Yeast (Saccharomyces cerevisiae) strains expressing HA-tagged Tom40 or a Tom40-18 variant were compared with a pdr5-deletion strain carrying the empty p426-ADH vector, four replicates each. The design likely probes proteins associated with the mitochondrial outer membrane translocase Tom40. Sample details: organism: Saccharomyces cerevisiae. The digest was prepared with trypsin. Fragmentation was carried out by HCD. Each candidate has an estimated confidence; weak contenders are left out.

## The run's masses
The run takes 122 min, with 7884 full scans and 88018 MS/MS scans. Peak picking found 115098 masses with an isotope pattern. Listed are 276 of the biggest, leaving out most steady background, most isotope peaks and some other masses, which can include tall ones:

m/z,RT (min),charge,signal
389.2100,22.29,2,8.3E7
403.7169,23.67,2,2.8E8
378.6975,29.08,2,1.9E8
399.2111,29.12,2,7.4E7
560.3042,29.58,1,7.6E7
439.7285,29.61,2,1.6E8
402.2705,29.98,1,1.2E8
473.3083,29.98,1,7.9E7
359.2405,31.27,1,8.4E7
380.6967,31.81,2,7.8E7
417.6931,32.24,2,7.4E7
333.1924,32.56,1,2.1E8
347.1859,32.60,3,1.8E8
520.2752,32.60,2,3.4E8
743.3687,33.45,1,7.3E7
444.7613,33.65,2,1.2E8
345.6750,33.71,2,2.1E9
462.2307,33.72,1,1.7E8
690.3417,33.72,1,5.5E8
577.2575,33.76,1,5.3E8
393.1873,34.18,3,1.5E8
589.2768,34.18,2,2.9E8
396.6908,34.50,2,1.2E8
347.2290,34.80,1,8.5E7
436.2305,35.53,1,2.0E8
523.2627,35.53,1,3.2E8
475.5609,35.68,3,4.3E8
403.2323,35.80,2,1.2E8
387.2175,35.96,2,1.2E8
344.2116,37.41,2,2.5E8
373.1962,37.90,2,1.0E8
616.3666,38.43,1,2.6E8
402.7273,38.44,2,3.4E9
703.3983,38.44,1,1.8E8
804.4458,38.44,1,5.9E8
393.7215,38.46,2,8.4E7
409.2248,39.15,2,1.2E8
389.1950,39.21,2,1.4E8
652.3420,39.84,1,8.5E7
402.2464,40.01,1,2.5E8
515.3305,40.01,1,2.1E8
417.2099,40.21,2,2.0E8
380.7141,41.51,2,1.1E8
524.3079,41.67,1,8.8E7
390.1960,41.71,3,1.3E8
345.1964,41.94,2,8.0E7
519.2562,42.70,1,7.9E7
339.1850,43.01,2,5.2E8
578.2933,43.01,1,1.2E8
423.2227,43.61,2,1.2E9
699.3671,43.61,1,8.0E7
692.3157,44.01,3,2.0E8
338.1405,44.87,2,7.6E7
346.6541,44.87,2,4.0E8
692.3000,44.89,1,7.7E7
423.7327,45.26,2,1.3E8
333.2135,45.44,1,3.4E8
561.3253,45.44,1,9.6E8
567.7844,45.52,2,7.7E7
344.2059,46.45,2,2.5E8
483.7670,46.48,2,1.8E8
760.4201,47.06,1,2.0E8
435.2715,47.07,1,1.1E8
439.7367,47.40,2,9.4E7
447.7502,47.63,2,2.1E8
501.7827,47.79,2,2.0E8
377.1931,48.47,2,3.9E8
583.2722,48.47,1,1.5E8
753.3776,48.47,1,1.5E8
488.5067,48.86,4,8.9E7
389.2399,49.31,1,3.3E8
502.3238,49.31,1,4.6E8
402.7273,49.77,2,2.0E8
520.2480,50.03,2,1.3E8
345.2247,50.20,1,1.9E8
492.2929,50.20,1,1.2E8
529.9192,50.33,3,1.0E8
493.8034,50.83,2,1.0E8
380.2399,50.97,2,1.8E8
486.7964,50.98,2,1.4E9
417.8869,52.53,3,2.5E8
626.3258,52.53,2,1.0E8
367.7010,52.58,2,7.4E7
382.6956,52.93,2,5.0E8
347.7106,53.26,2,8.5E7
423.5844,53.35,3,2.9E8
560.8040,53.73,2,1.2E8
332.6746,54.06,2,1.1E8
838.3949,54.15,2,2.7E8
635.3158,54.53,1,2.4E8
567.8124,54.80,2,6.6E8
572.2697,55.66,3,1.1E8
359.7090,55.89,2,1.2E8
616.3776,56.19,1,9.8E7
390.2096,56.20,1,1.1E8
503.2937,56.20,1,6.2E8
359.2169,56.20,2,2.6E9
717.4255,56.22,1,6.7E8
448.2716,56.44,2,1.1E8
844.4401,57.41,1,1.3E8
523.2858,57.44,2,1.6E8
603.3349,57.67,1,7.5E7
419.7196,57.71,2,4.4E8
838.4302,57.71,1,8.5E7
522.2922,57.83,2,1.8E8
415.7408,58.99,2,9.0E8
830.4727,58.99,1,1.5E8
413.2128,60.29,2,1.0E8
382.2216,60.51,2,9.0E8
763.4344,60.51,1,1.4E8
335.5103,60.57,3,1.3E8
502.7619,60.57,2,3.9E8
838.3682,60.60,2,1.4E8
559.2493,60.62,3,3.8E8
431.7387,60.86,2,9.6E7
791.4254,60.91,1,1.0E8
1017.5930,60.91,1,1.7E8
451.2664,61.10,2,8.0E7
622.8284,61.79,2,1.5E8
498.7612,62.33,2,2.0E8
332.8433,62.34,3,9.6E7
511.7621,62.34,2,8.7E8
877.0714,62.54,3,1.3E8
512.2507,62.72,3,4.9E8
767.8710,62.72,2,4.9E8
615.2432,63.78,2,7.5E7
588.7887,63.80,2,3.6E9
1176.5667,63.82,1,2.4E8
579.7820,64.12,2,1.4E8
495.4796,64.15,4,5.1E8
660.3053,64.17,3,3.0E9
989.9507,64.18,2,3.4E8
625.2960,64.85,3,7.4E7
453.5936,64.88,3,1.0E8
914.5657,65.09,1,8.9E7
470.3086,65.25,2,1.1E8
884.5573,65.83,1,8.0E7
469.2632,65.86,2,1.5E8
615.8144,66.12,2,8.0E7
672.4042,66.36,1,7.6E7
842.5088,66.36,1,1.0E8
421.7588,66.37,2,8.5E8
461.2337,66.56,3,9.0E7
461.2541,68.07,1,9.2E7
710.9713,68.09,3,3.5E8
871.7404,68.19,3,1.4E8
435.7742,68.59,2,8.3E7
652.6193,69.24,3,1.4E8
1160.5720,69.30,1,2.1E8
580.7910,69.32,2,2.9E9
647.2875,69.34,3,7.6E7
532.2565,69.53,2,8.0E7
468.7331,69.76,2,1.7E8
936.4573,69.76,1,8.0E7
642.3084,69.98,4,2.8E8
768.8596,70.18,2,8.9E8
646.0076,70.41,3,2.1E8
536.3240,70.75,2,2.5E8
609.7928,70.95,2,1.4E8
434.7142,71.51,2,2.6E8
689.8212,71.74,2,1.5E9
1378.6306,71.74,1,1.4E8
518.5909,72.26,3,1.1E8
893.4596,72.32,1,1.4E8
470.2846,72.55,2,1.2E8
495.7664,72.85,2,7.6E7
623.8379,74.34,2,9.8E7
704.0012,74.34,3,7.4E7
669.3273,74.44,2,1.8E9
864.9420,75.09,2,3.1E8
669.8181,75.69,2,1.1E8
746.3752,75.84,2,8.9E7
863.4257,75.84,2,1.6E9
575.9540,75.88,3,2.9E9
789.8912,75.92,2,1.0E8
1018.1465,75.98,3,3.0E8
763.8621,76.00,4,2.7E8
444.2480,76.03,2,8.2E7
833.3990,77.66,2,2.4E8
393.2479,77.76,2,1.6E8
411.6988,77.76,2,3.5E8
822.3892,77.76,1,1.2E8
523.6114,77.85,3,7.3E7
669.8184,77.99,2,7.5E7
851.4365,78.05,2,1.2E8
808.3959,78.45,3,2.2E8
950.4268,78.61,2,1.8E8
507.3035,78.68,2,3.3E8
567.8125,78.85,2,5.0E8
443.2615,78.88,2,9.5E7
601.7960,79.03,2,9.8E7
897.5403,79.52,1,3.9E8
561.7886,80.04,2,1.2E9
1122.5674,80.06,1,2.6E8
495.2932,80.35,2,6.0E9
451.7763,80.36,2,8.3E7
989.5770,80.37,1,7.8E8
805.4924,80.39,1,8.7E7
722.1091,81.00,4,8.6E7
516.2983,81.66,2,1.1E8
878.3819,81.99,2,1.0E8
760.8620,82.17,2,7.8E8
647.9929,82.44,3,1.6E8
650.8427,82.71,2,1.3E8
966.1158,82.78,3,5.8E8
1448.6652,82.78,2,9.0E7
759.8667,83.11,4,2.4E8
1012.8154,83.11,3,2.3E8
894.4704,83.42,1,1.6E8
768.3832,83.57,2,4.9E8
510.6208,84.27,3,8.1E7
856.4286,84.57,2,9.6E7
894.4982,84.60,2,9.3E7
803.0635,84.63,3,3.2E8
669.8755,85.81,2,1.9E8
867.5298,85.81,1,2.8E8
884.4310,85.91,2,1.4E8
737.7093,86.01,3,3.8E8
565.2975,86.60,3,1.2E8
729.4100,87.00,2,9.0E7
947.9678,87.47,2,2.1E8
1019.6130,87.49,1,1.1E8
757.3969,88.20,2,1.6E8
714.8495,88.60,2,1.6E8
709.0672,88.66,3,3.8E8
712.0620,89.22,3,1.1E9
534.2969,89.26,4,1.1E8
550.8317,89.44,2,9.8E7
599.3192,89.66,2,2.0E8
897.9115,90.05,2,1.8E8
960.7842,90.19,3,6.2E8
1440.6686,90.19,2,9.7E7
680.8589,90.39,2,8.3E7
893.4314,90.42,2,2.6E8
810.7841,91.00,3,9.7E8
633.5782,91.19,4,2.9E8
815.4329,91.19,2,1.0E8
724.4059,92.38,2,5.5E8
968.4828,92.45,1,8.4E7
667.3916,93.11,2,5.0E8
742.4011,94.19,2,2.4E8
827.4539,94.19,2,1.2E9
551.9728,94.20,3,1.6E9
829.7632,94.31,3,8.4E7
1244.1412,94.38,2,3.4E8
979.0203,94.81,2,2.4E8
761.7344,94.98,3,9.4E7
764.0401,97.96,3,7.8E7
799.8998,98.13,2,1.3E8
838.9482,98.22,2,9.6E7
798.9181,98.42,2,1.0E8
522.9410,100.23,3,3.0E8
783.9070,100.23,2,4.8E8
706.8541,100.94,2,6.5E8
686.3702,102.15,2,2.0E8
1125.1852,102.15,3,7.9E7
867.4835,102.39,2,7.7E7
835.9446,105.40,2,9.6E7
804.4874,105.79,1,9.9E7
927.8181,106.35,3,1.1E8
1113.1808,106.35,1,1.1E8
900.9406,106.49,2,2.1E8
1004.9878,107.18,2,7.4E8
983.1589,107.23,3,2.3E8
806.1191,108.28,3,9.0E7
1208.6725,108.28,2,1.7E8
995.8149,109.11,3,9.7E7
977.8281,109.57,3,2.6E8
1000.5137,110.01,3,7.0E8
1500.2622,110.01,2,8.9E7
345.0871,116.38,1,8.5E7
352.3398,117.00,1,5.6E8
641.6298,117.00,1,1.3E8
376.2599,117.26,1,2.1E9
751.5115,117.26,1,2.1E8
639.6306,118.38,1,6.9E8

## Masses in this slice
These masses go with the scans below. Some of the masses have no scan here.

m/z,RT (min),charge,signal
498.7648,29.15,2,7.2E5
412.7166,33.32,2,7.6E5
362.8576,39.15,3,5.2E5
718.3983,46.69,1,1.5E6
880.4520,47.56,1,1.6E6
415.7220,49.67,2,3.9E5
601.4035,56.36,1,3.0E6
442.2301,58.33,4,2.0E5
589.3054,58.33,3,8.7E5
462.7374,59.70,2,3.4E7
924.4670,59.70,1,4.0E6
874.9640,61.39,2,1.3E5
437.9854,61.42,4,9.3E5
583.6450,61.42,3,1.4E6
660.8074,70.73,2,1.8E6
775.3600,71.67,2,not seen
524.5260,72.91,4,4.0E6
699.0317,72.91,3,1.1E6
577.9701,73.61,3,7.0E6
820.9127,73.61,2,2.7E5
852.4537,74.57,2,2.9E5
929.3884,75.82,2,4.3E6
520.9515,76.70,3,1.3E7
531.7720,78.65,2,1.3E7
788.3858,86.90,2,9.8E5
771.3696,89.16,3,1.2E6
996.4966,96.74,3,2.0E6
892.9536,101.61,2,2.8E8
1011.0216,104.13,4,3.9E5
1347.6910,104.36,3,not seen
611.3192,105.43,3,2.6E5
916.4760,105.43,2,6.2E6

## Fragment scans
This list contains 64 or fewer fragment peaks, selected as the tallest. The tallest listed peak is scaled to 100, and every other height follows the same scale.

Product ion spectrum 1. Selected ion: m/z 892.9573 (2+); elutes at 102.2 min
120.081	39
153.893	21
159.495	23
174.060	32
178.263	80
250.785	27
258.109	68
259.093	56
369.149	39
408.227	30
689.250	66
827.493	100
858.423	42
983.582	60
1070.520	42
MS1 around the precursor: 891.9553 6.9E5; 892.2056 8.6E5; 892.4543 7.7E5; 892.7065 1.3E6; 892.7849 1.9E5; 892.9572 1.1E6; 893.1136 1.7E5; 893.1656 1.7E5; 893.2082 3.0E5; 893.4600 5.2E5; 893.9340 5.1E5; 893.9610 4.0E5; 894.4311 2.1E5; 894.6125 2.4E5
Putative IDs:
* [Acetyl]-MEEQEIGVPAASLAGIK (good)
Annotation:
- 174.060: b1
- 689.250: b5
- 827.493: y9
- 983.582: y11

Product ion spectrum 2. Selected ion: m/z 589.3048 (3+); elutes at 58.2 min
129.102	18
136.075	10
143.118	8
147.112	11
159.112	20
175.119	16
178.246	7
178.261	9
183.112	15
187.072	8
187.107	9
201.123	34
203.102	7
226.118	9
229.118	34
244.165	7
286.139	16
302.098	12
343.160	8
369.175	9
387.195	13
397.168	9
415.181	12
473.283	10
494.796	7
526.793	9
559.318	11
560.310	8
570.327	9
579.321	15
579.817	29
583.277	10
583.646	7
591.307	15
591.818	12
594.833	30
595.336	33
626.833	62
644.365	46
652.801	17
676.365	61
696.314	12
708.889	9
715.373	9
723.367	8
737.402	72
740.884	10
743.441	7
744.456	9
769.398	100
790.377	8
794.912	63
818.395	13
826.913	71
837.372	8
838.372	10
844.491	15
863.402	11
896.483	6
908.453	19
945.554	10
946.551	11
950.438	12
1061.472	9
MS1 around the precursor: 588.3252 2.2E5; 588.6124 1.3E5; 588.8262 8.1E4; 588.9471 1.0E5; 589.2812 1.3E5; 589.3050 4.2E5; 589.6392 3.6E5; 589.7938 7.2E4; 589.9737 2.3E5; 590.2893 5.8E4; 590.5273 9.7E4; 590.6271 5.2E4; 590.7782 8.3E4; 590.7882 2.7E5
Putative IDs:
* LN[Deamidated]GEVAERPQHLVM[Oxidation]R (firm)
Annotation:
- 175.119: y1
- 187.072: internal GE
- 201.123: a2
- 226.118: internal PQ
- 229.118: b2
- 286.139: b3
- 302.098: internal N[Deamidated]GE
- 397.168: b4-H2O
- 415.181: b4
- 494.796: y8-CH4SO^2
- 526.793: y8^2
- 591.307: y9^2
- 594.833: y10-CH4SO^2
- 595.336: y10-CH4SO^2 iso1
- 626.833: y10^2
- 644.365: y11-CH4SO^2
- 676.365: y11^2
- 696.314: b7-H2O
- 708.889: y12-CH4SO^2
- 737.402: y13-CH4SO^2
- 740.884: y12^2
- 769.398: y13^2
- 794.912: y14-CH4SO^2
- 818.395: y14-NH3^2
- 826.913: y14^2
- 896.483: y7

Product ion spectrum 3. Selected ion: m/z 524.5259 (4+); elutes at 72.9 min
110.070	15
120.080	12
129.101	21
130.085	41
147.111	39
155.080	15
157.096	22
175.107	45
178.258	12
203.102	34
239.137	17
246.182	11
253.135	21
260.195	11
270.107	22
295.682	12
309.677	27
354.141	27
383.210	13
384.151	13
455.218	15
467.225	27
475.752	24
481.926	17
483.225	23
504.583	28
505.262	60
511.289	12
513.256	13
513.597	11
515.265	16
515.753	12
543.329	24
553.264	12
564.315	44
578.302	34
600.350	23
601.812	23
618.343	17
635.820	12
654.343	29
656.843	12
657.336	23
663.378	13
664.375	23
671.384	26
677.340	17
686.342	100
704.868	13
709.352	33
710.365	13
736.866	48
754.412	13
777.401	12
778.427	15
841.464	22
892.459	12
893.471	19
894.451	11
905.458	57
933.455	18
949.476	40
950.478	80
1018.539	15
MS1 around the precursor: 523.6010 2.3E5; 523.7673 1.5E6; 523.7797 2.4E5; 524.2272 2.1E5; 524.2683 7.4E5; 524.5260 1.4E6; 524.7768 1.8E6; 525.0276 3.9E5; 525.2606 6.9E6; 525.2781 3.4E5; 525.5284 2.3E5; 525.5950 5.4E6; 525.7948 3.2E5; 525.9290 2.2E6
Putative IDs:
* NRPHLFQGVISHGVYQDK (firm)
Annotation:
- 110.070: immonium H
- 120.080: immonium F
- 129.101: y1-H2O
- 130.085: y1-NH3
- 147.111: y1
- 253.135: b4^2
- 309.677: b5^2
- 383.210: b6^2
- 467.225: y8^2
- 475.752: b8^2
- 481.926: b13^3
- 505.262: b4
- 553.264: y4
- 601.812: y11^2
- 618.343: b5
- 656.843: y12-H2O^2
- 657.336: y12-NH3^2
- 709.352: y6
- 893.471: b7
- 933.455: y8

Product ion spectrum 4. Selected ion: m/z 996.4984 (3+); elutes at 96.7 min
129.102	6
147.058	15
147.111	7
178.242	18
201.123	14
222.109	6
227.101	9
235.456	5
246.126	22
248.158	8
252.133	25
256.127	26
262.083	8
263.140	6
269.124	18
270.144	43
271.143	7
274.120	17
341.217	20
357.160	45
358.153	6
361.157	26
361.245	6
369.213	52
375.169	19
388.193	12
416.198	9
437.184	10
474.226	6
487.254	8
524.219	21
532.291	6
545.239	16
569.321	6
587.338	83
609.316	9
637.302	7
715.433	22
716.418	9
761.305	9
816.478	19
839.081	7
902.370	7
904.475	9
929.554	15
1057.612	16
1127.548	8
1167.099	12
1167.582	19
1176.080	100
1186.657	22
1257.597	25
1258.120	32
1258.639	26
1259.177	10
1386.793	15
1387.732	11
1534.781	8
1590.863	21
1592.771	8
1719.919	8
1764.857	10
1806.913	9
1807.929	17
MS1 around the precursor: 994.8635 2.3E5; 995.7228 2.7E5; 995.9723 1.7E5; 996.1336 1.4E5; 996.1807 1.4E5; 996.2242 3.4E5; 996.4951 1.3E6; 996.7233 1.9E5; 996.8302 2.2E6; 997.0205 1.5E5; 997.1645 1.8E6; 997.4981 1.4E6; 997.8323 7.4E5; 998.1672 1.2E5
Putative IDs:
* ISC[+71.0371]VYPGNFESEGFTVEQLTKPEITK (good)
Annotation:
- 129.102: y1-H2O
- 147.111: y1
- 201.123: b2
- 227.101: internal PE
- 246.126: internal C[+71.0371]V-CO
- 248.158: y2
- 262.083: internal SC[+71.0371]
- 269.124: internal PGN
- 274.120: internal C[+71.0371]V
- 357.160: b3-H2O
- 361.245: y3
- 375.169: b3
- 437.184: internal C[+71.0371]VY
- 474.226: b4
- 569.321: y5-H2O
- 587.338: y5
- 637.302: b5
- 715.433: y6
- 816.478: y7
- 929.554: y8
- 1057.612: y9
- 1127.548: y20^2
- 1167.099: y21-H2O^2
- 1167.582: y21-NH3^2
- 1176.080: y21^2
- 1186.657: y10
- 1257.597: y22^2
- 1386.793: y12
- 1590.863: y14
- 1719.919: y15
- 1806.913: y16
- 1807.929: y16 iso1

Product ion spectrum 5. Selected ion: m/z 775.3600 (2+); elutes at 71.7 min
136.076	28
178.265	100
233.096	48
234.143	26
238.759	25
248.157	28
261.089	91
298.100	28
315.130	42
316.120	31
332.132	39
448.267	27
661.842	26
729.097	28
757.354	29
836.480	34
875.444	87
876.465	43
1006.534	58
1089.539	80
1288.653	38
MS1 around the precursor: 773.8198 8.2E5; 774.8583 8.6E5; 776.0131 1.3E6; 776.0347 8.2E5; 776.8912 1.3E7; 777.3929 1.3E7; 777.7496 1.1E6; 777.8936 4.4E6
Putative IDs:
* MEAQDVVQDDALSK via the M+1 peak (tentative)
* MEAQ[Deamidated]DVVQDDALSK (speculative)
Annotation under the best match:
- 233.096: a2
- 234.143: y2
- 261.089: b2
- 315.130: internal AQD
- 332.132: b3
- 875.444: y8
- 1089.539: y10
- 1288.653: y12

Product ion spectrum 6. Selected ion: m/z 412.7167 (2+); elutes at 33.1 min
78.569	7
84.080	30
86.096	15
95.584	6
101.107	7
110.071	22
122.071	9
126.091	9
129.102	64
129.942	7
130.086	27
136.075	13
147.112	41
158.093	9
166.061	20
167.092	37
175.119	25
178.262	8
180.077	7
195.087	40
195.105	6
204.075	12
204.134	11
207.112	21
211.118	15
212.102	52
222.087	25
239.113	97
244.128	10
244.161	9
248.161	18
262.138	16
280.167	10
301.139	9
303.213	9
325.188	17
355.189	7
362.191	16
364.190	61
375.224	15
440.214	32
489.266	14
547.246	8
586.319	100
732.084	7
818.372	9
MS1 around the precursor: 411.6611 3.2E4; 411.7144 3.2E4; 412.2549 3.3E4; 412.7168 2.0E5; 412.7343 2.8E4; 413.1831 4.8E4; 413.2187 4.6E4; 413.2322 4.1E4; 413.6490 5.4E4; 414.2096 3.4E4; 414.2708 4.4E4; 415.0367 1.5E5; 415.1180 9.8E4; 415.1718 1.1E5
Putative IDs:
* THPNIDK (firm)
Annotation:
- 84.080: immonium K-NH3
- 86.096: immonium L/I
- 101.107: immonium K
- 110.071: immonium H
- 129.102: y1-H2O
- 130.086: y1-NH3
- 147.112: y1
- 211.118: a2
- 239.113: b2
- 244.128: y2-H2O
- 262.138: y2
- 325.188: internal PNI
- 362.191: y6^2
- 375.224: y3
- 440.214: internal PNID
- 489.266: y4
- 586.319: y5

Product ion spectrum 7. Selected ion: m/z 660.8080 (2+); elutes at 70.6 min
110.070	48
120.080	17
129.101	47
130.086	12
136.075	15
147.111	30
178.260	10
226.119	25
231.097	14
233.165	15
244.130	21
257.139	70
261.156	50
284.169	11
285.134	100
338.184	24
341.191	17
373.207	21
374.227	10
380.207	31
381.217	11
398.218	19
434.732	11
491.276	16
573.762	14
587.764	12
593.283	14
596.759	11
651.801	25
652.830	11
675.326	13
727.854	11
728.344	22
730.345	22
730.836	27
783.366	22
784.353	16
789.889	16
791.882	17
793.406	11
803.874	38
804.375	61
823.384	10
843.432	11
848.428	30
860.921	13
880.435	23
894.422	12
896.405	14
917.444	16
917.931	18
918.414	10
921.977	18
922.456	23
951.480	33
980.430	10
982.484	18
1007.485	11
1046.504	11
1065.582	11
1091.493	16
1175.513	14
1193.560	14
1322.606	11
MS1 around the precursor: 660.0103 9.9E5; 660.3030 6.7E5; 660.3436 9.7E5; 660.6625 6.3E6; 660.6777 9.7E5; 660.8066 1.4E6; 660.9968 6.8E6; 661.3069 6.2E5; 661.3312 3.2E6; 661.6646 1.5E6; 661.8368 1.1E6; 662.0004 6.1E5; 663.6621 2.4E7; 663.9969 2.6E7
Putative IDs:
* GGTFDHIHDGHK (fair)
Annotation:
- 110.070: immonium H
- 120.080: immonium F
- 130.086: y1-NH3
- 147.111: y1
- 284.169: y2
- 341.191: y3
- 587.764: b11^2
- 593.283: y5
- 651.801: prec-H2O^2
- 728.344: b7
- 843.432: y7
- 980.430: b9

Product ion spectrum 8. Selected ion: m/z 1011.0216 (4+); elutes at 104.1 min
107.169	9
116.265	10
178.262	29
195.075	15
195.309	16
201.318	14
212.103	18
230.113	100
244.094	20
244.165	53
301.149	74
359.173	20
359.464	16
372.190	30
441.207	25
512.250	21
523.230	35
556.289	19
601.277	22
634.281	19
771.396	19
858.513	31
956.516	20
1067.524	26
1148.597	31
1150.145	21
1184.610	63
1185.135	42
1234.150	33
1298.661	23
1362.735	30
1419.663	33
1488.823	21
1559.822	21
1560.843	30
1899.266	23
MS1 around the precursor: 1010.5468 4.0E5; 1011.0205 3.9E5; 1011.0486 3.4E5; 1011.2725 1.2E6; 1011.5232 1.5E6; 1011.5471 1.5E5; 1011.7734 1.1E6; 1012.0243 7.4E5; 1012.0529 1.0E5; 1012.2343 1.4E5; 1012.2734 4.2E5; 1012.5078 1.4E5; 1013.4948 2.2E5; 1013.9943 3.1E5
Putative IDs:
* TQAASAAIQFTIDQEVADQAATHIASVSELDRPVYVPK (tentative)
Annotation:
- 212.103: b2-H2O
- 230.113: b2
- 244.165: y2
- 301.149: b3
- 372.190: b4
- 441.207: b5-H2O
- 512.250: b6-H2O
- 858.513: y7
- 956.516: y8-NH3
- 1148.597: y21^2
- 1488.823: y13
- 1559.822: y14

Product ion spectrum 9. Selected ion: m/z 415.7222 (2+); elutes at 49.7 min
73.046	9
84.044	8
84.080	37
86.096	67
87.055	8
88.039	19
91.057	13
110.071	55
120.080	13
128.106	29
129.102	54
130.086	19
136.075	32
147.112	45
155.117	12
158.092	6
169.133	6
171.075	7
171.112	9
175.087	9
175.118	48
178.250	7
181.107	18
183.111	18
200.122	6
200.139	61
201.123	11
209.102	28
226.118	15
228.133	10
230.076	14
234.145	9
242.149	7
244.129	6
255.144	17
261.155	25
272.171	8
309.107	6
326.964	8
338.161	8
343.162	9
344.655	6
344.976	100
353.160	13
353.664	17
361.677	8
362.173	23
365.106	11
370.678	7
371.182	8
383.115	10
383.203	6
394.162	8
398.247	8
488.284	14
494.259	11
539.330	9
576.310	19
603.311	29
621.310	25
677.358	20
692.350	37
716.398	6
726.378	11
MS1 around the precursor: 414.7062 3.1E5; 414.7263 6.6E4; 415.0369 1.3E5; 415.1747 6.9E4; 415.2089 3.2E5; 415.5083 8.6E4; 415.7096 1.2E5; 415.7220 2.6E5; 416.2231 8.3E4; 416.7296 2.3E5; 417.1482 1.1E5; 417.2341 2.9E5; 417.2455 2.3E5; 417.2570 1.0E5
Putative IDs:
* NLDNINK (good)
Annotation:
- 84.080: immonium K-NH3
- 86.096: immonium L/I
- 87.055: a1
- 88.039: immonium D
- 129.102: y1-H2O
- 130.086: y1-NH3
- 147.112: y1
- 200.139: a2
- 228.133: b2
- 244.129: y2-NH3
- 261.155: y2
- 343.162: b3
- 488.284: y4
- 603.311: y5
- 716.398: y6

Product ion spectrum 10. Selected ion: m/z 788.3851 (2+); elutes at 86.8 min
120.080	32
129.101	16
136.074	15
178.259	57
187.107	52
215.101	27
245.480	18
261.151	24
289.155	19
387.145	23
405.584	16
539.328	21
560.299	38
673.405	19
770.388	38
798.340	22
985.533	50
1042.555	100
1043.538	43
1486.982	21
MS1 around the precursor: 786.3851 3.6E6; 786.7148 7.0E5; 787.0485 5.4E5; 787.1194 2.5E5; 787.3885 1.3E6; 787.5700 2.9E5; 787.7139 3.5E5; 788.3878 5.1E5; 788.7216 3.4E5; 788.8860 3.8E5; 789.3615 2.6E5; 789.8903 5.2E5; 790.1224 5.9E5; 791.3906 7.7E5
Putative IDs:
* DVDGFGPTNIGELNK (good)
Annotation:
- 120.080: immonium F
- 129.101: y1-H2O
- 187.107: a2
- 215.101: b2
- 261.151: y2
- 387.145: b4
- 560.299: y5
- 770.388: y7-NH3
- 985.533: y9
- 1042.555: y10

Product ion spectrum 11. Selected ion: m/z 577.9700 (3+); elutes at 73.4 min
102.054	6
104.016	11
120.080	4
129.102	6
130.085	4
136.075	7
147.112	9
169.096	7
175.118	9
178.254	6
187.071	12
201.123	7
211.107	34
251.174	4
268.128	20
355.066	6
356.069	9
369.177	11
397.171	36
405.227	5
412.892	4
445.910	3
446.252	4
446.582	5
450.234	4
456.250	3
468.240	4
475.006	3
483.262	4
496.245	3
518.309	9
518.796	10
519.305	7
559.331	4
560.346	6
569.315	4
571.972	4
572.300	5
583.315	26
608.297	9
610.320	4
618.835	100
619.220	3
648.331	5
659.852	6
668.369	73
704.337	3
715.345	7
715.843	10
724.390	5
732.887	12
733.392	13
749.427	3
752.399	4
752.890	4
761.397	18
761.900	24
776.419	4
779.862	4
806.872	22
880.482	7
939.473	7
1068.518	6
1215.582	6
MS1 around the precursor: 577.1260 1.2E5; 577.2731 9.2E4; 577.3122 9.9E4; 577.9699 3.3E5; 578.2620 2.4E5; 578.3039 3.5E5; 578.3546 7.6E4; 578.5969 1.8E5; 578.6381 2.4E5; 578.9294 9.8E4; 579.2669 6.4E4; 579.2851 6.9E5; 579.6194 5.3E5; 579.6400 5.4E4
Putative IDs:
* LN[Ammonia-loss]GEVAERPQHLVMR (fair)
Annotation:
- 102.054: immonium E
- 175.118: y1
- 187.071: internal GE
- 211.107: b2
- 268.128: b3
- 369.177: a4
- 397.171: b4
- 405.227: y3
- 496.245: b5
- 518.309: y4
- 518.796: y8^2
- 571.972: prec-H2O^3
- 572.300: prec-NH3^3
- 583.315: y9^2
- 610.320: y10-NH3^2
- 618.835: y10^2
- 659.852: y11-NH3^2
- 668.369: y11^2
- 732.887: y12^2
- 733.392: y12^2 iso1
- 752.399: y13-H2O^2
- 752.890: y13-NH3^2
- 761.397: y13^2
- 761.900: y13^2 iso1
- 880.482: y7

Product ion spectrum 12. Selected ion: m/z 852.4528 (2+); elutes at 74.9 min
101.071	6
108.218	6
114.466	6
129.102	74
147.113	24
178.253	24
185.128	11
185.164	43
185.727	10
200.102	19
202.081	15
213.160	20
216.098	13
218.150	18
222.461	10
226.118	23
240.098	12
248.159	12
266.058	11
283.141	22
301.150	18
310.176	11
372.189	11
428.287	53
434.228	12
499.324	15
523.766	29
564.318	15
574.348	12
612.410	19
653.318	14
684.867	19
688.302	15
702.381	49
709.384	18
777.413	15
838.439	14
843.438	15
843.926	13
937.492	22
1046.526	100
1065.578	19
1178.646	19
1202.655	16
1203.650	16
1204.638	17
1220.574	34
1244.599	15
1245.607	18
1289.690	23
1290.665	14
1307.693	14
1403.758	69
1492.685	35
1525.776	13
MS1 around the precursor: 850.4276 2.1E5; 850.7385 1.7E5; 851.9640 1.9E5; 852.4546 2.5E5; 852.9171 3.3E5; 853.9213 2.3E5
Putative IDs:
* DGKPQIQVEFKGETK (firm)
Annotation:
- 101.071: immonium Q
- 129.102: y1-H2O
- 147.113: y1
- 248.159: y2
- 283.141: b3-H2O
- 301.150: b3
- 434.228: y4
- 702.381: y12^2
- 709.384: y6
- 838.439: y7
- 843.438: prec-H2O^2
- 843.926: prec-NH3^2
- 937.492: y8
- 1065.578: y9
- 1178.646: y10
- 1289.690: y11-NH3
- 1403.758: y12

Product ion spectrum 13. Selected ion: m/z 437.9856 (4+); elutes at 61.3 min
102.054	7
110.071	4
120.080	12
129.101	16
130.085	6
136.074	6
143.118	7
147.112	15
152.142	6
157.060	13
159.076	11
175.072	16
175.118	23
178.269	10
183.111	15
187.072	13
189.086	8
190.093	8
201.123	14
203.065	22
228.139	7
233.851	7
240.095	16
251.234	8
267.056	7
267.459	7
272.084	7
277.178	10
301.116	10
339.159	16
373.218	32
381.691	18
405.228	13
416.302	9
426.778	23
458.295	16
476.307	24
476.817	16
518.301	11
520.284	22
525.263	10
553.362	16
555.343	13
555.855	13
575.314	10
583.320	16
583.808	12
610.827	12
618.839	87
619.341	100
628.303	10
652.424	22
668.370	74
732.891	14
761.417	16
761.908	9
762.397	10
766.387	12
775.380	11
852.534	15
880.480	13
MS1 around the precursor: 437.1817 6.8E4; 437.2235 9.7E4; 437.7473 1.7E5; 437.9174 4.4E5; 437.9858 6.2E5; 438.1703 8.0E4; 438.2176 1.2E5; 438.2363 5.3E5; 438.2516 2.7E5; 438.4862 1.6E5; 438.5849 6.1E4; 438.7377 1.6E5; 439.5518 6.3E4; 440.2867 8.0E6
Putative IDs:
* LNGEVAERPQHLVMR (firm)
Annotation:
- 102.054: immonium E
- 110.071: immonium H
- 175.118: y1
- 228.139: b2
- 301.116: internal NGE
- 405.228: y3
- 583.320: y9^2
- 618.839: y10^2
- 619.341: y10^2 iso1
- 668.370: y11^2
- 732.891: y12^2
- 880.480: y7

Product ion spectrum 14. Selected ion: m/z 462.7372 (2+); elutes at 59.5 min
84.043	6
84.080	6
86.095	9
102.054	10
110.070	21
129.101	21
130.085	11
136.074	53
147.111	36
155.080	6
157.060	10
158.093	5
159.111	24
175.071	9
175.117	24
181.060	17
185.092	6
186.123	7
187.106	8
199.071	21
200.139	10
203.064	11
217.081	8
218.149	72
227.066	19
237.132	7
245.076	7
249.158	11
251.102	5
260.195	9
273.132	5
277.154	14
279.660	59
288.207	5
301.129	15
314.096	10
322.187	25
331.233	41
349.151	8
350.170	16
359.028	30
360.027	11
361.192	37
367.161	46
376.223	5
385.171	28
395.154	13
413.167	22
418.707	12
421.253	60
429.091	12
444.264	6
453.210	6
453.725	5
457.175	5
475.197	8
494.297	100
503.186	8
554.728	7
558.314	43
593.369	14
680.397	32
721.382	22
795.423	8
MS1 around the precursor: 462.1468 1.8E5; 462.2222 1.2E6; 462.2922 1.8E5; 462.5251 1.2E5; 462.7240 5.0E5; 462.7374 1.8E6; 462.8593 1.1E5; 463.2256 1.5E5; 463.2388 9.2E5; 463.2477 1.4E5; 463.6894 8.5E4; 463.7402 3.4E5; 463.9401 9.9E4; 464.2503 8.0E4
Putative IDs:
* EDSVYLAK (firm)
Annotation:
- 84.043: immonium E-H2O
- 84.080: immonium K-NH3
- 86.095: immonium L/I
- 102.054: a1
- 129.101: y1-H2O
- 130.085: y1-NH3
- 136.074: immonium Y
- 147.111: y1
- 200.139: y2-H2O
- 217.081: a2
- 218.149: y2
- 227.066: b2-H2O
- 245.076: b2
- 314.096: b3-H2O
- 331.233: y3
- 350.170: internal SVY
- 376.223: internal VYL
- 413.167: b4-H2O
- 494.297: y4
- 593.369: y5
- 680.397: y6
- 795.423: y7

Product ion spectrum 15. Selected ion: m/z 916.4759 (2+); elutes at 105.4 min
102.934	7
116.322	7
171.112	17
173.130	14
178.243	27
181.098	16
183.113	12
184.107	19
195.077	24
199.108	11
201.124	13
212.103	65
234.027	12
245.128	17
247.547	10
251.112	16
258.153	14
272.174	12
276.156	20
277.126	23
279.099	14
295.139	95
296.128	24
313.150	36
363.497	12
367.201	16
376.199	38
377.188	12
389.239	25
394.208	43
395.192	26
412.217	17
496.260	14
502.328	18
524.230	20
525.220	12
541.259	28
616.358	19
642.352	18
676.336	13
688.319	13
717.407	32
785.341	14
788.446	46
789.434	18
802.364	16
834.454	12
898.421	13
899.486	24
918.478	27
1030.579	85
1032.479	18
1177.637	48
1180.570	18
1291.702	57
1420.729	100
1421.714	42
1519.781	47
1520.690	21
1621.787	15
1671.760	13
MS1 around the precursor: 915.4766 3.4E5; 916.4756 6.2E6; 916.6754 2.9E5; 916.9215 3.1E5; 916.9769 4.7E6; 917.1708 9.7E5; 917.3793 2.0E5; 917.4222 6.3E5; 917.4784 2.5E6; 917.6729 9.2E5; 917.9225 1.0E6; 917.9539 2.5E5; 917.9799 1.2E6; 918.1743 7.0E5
Putative IDs:
* NPTVENFIEATNLLEK (firm)
Annotation:
- 171.112: internal PT-CO
- 173.130: internal TV-CO
- 181.098: internal PT-H2O
- 183.113: internal TV-H2O
- 184.107: a2
- 195.077: b2-NH3
- 199.108: internal PT
- 201.124: internal TV
- 212.103: b2
- 276.156: y2
- 295.139: b3-H2O
- 296.128: b3-NH3
- 313.150: b3
- 389.239: y3
- 394.208: b4-H2O
- 395.192: b4-NH3
- 412.217: b4
- 502.328: y4
- 524.230: b5-NH3
- 541.259: b5
- 616.358: y5
- 717.407: y6
- 785.341: b7-NH3
- 788.446: y7
- 802.364: b7
- 898.421: b8-NH3
- 899.486: y8-H2O
- 1030.579: y9
- 1177.637: y10
- 1291.702: y11
- 1420.729: y12
- 1519.781: y13

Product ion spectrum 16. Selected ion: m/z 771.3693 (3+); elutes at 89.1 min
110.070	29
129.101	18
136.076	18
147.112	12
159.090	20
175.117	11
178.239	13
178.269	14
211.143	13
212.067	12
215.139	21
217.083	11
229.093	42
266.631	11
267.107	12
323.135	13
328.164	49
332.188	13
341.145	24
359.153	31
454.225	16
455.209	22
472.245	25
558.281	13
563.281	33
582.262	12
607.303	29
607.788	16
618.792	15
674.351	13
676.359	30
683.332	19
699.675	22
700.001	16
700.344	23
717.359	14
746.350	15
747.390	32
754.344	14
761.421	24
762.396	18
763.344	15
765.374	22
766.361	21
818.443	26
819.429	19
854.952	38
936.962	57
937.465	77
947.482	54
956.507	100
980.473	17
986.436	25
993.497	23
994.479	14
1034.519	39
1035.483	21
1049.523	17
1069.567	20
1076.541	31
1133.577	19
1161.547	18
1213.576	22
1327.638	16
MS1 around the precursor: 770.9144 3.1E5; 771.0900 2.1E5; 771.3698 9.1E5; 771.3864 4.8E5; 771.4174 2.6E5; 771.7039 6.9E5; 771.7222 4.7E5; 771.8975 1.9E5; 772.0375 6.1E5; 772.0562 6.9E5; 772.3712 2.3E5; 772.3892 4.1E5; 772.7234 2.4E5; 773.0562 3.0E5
Putative IDs:
* NTHDEEFLIHEWSVTAAGQK (good)
Annotation:
- 110.070: immonium H
- 129.101: y1-H2O
- 147.112: y1
- 159.090: immonium W
- 328.164: internal AAGQ
- 332.188: y3
- 558.281: y6-NH3
- 607.303: y11^2
- 618.792: b10^2
- 699.675: y18^3
- 761.421: y8
- 765.374: prec-H2O^3
- 947.482: y9
- 980.473: y17^2
- 986.436: b8
- 1076.541: y10
- 1213.576: y11

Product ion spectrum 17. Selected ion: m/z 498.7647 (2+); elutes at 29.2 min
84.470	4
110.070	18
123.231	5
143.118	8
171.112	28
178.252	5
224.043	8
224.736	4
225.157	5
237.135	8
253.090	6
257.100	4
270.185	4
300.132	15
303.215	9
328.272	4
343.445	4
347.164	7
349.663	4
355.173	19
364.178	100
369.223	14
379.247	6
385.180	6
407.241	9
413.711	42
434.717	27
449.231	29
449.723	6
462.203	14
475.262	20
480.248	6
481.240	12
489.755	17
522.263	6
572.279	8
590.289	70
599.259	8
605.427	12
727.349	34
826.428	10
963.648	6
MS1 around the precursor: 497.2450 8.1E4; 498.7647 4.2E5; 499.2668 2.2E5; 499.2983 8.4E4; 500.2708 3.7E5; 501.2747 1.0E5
Putative IDs:
* VAVHN[Deamidated]GDRK (firm)
Annotation:
- 110.070: immonium H
- 143.118: a2
- 171.112: b2
- 237.135: internal VH
- 270.185: b3
- 303.215: y2
- 355.173: y6-H2O^2
- 364.178: y6^2
- 379.247: a4
- 407.241: b4
- 413.711: y7^2
- 449.231: y8^2
- 475.262: y4
- 489.755: prec-H2O^2
- 522.263: b5
- 572.279: y5-H2O
- 590.289: y5
- 727.349: y6

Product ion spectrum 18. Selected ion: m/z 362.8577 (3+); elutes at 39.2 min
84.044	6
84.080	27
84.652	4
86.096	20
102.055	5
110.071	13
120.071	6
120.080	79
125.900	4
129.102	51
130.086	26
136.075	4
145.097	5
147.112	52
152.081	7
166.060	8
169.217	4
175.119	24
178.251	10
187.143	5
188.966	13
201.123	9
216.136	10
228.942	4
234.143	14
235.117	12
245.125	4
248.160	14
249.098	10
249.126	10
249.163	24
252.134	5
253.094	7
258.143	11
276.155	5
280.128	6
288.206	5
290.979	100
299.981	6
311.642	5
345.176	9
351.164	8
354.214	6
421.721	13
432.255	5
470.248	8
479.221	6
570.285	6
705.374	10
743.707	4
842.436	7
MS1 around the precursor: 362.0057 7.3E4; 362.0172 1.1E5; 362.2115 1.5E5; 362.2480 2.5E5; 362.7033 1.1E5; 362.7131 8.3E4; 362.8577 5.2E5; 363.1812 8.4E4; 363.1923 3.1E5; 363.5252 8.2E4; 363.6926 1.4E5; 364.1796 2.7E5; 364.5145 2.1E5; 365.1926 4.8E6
Putative IDs:
* FPHDKEVSK (firm)
Annotation:
- 84.044: immonium E-H2O
- 84.080: immonium K-NH3
- 102.055: immonium E
- 110.071: immonium H
- 120.080: immonium F
- 129.102: y1-H2O
- 130.086: y1-NH3
- 147.112: y1
- 216.136: y2-H2O
- 234.143: y2
- 245.125: b2
- 421.721: y7^2
- 470.248: y8^2
- 705.374: y6
- 842.436: y7

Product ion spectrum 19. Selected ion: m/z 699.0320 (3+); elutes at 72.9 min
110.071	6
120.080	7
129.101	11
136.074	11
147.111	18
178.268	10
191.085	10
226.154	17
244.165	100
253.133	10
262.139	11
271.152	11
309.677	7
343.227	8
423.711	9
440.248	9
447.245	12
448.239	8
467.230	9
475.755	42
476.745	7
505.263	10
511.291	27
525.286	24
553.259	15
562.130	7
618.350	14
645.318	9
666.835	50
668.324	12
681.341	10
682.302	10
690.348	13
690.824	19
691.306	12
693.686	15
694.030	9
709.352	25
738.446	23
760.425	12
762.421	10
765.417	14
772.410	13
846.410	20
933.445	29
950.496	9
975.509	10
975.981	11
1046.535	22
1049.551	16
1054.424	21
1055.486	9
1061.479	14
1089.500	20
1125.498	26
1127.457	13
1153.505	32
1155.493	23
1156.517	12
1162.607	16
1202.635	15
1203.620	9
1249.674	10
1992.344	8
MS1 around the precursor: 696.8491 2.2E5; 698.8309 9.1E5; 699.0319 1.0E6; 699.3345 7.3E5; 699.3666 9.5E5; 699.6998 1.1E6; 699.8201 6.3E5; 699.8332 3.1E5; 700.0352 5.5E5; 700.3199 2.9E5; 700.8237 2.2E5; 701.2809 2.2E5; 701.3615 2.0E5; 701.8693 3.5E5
The same neutral mass as scan 3, in a different charge state and at about the same time. Recurring here: that scan's b5, b5^2, b8^2, y1, y4, y6, y8 and y8^2.
Putative IDs:
* NRPHLFQGVISHGVYQDK (firm)
Annotation:
- 110.071: immonium H
- 120.080: immonium F
- 136.074: immonium Y
- 147.111: y1
- 253.133: b4^2
- 262.139: y2
- 271.152: b2
- 309.677: b5^2
- 423.711: y7^2
- 447.245: b7^2
- 467.230: y8^2
- 475.755: b8^2
- 505.263: b4
- 525.286: b9^2
- 553.259: y4
- 618.350: b5
- 709.352: y6
- 765.417: b6
- 846.410: y7
- 933.445: y8
- 950.496: b8
- 1046.535: y9
- 1049.551: b9
- 1202.635: y11
- 1249.674: b11

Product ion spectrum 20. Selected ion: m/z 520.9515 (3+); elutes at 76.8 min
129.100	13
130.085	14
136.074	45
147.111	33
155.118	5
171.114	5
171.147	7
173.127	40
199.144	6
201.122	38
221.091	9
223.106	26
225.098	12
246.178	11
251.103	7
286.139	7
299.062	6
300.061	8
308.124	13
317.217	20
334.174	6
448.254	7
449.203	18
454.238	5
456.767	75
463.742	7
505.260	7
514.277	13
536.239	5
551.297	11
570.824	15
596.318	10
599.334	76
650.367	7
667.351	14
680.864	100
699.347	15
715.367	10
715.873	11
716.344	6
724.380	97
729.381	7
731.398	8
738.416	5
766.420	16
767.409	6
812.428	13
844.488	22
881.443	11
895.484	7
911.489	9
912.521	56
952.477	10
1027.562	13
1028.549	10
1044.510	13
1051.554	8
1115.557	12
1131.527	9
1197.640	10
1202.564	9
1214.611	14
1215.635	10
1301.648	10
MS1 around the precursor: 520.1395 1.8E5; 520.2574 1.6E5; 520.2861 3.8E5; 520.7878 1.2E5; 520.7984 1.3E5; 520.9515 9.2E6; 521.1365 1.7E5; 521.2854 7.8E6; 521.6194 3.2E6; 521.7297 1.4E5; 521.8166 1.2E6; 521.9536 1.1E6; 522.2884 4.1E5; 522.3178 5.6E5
Putative IDs:
* LSYGLDPNRIDAVK (firm)
Annotation:
- 129.100: y1-H2O
- 130.085: y1-NH3
- 136.074: immonium Y
- 147.111: y1
- 171.114: internal GL
- 173.127: a2
- 201.122: b2
- 221.091: internal YG
- 223.106: internal SY-CO
- 246.178: y2
- 251.103: internal SY
- 286.139: internal GLD
- 308.124: internal SYG
- 317.217: y3
- 334.174: internal YGL
- 448.254: y8-NH3^2
- 449.203: internal YGLD
- 456.767: y8^2
- 514.277: y9^2
- 570.824: y10^2
- 596.318: internal PNRID
- 599.334: y11^2
- 667.351: internal PNRIDA
- 680.864: y12^2
- 699.347: b13-NH3^2
- 715.367: y13-H2O^2
- 715.873: y13-NH3^2
- 724.380: y13^2
- 895.484: y8-NH3
- 912.521: y8
- 1027.562: y9
- 1197.640: y11

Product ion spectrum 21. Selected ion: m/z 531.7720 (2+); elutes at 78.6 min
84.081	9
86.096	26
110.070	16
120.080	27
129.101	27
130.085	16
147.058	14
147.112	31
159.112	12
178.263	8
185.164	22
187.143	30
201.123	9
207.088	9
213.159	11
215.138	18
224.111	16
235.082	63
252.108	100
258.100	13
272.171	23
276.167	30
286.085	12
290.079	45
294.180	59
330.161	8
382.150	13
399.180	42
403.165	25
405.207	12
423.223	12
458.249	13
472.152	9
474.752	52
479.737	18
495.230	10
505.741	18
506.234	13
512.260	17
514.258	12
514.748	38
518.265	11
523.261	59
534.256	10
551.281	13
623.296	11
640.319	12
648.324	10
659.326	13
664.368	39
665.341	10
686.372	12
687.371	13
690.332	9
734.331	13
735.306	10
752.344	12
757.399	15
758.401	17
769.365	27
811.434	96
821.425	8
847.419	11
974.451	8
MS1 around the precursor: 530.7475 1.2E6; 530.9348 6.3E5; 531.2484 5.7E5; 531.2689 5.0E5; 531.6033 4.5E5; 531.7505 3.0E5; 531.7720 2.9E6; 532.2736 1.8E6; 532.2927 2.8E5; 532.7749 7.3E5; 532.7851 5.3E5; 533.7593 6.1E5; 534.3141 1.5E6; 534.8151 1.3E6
Putative IDs:
* NHFIQEFK (firm)
Annotation:
- 84.081: immonium K-NH3
- 86.096: immonium L/I
- 110.070: immonium H
- 120.080: immonium F
- 129.101: y1-H2O
- 130.085: y1-NH3
- 147.112: y1
- 224.111: a2
- 235.082: b2-NH3
- 252.108: b2
- 294.180: y2
- 382.150: b3-NH3
- 399.180: b3
- 405.207: y3-H2O
- 423.223: y3
- 474.752: y7^2
- 495.230: b4-NH3
- 512.260: b4
- 523.261: prec-NH3^2
- 534.256: y4-NH3
- 551.281: y4
- 623.296: b5-NH3
- 640.319: b5
- 664.368: y5
- 769.365: b6
- 811.434: y6

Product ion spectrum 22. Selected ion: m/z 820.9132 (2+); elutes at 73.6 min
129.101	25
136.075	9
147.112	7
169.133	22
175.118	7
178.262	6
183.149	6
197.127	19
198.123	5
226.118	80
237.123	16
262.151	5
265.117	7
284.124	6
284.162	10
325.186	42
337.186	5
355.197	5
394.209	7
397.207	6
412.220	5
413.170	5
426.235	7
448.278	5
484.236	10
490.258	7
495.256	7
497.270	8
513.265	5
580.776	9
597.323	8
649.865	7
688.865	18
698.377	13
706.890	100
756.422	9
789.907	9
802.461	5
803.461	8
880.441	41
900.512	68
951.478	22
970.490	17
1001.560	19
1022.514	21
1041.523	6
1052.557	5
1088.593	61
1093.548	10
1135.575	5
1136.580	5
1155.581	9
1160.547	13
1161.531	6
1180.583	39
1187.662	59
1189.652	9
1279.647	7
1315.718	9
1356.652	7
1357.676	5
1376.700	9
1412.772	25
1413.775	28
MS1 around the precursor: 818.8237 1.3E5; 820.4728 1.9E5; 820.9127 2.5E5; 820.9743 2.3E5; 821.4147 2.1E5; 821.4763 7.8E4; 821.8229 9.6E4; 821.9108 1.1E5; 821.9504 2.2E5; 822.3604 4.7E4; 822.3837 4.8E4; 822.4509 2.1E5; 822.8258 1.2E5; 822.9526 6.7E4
Putative IDs:
* TYPVSAAAPADISYSK (firm)
Annotation:
- 129.101: y1-H2O
- 136.075: immonium Y
- 147.112: y1
- 237.123: a2
- 265.117: b2
- 284.124: internal PAD
- 284.162: internal PVS
- 355.197: internal PVSA
- 397.207: y3
- 426.235: internal PVSAA
- 484.236: y4
- 497.270: internal PVSAAA
- 597.323: y5
- 880.441: y8
- 951.478: y9
- 1022.514: y10
- 1093.548: y11
- 1180.583: y12
- 1279.647: y13
- 1376.700: y14
Another precursor seems to contribute: KVPQVSTPTLVEVSR/2 at m/z 820.47, with y1 175.118, y2 262.151, y4 490.258, y7 803.461, y8 900.512, y9 1001.560, y10 1088.593, y11 1187.662, y12 1315.718, y13 1412.772

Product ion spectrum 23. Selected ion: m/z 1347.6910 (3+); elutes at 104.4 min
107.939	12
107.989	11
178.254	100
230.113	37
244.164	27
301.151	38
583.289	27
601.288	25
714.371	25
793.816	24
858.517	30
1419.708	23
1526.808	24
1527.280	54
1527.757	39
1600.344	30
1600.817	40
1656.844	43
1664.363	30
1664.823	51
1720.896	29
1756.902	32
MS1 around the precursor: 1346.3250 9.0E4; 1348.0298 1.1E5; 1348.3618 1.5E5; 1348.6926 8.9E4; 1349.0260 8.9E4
Putative IDs:
* TQAASAAIQFTIDQEVADQAATHIASVSELDRPVYVPK (tentative)
Annotation:
- 230.113: b2
- 244.164: y2
- 301.151: b3
- 583.289: b7-H2O
- 601.288: b7
- 714.371: b8
- 858.517: y7
- 1419.708: y26^2
- 1526.808: y28^2
- 1600.344: y29^2
- 1656.844: b16-H2O
- 1664.363: y30^2
- 1720.896: y31^2

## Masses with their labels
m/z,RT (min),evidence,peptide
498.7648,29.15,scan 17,VAVHN[Deamidated]GDRK
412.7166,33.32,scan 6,THPNIDK
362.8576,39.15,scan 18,FPHDKEVSK
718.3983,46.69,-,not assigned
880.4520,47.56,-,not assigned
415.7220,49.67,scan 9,NLDNINK
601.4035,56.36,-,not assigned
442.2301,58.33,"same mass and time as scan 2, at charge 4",LN[Deamidated]GEVAERPQHLVM[Oxidation]R
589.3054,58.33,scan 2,LN[Deamidated]GEVAERPQHLVM[Oxidation]R
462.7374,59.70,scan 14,EDSVYLAK
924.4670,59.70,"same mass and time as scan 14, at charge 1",EDSVYLAK
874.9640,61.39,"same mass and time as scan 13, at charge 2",LNGEVAERPQHLVMR
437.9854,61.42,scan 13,LNGEVAERPQHLVMR
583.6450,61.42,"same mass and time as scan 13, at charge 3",LNGEVAERPQHLVMR
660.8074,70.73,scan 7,GGTFDHIHDGHK (uncertain)
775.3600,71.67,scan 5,MEAQDVVQDDALSK via the M+1 peak (uncertain)
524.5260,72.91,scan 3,NRPHLFQGVISHGVYQDK
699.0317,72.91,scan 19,NRPHLFQGVISHGVYQDK
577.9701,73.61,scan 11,LN[Ammonia-loss]GEVAERPQHLVMR (uncertain)
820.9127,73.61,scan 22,TYPVSAAAPADISYSK
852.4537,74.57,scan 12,DGKPQIQVEFKGETK
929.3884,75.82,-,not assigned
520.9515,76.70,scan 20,LSYGLDPNRIDAVK
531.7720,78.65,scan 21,NHFIQEFK
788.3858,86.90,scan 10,DVDGFGPTNIGELNK
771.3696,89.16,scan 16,NTHDEEFLIHEWSVTAAGQK
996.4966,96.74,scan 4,ISC[+71.0371]VYPGNFESEGFTVEQLTKPEITK
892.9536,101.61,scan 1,[Acetyl]-MEEQEIGVPAASLAGIK
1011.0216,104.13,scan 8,TQAASAAIQFTIDQEVADQAATHIASVSELDRPVYVPK (uncertain)
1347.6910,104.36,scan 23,TQAASAAIQFTIDQEVADQAATHIASVSELDRPVYVPK (uncertain)
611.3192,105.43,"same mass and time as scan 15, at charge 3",NPTVENFIEATNLLEK
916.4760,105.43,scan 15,NPTVENFIEATNLLEK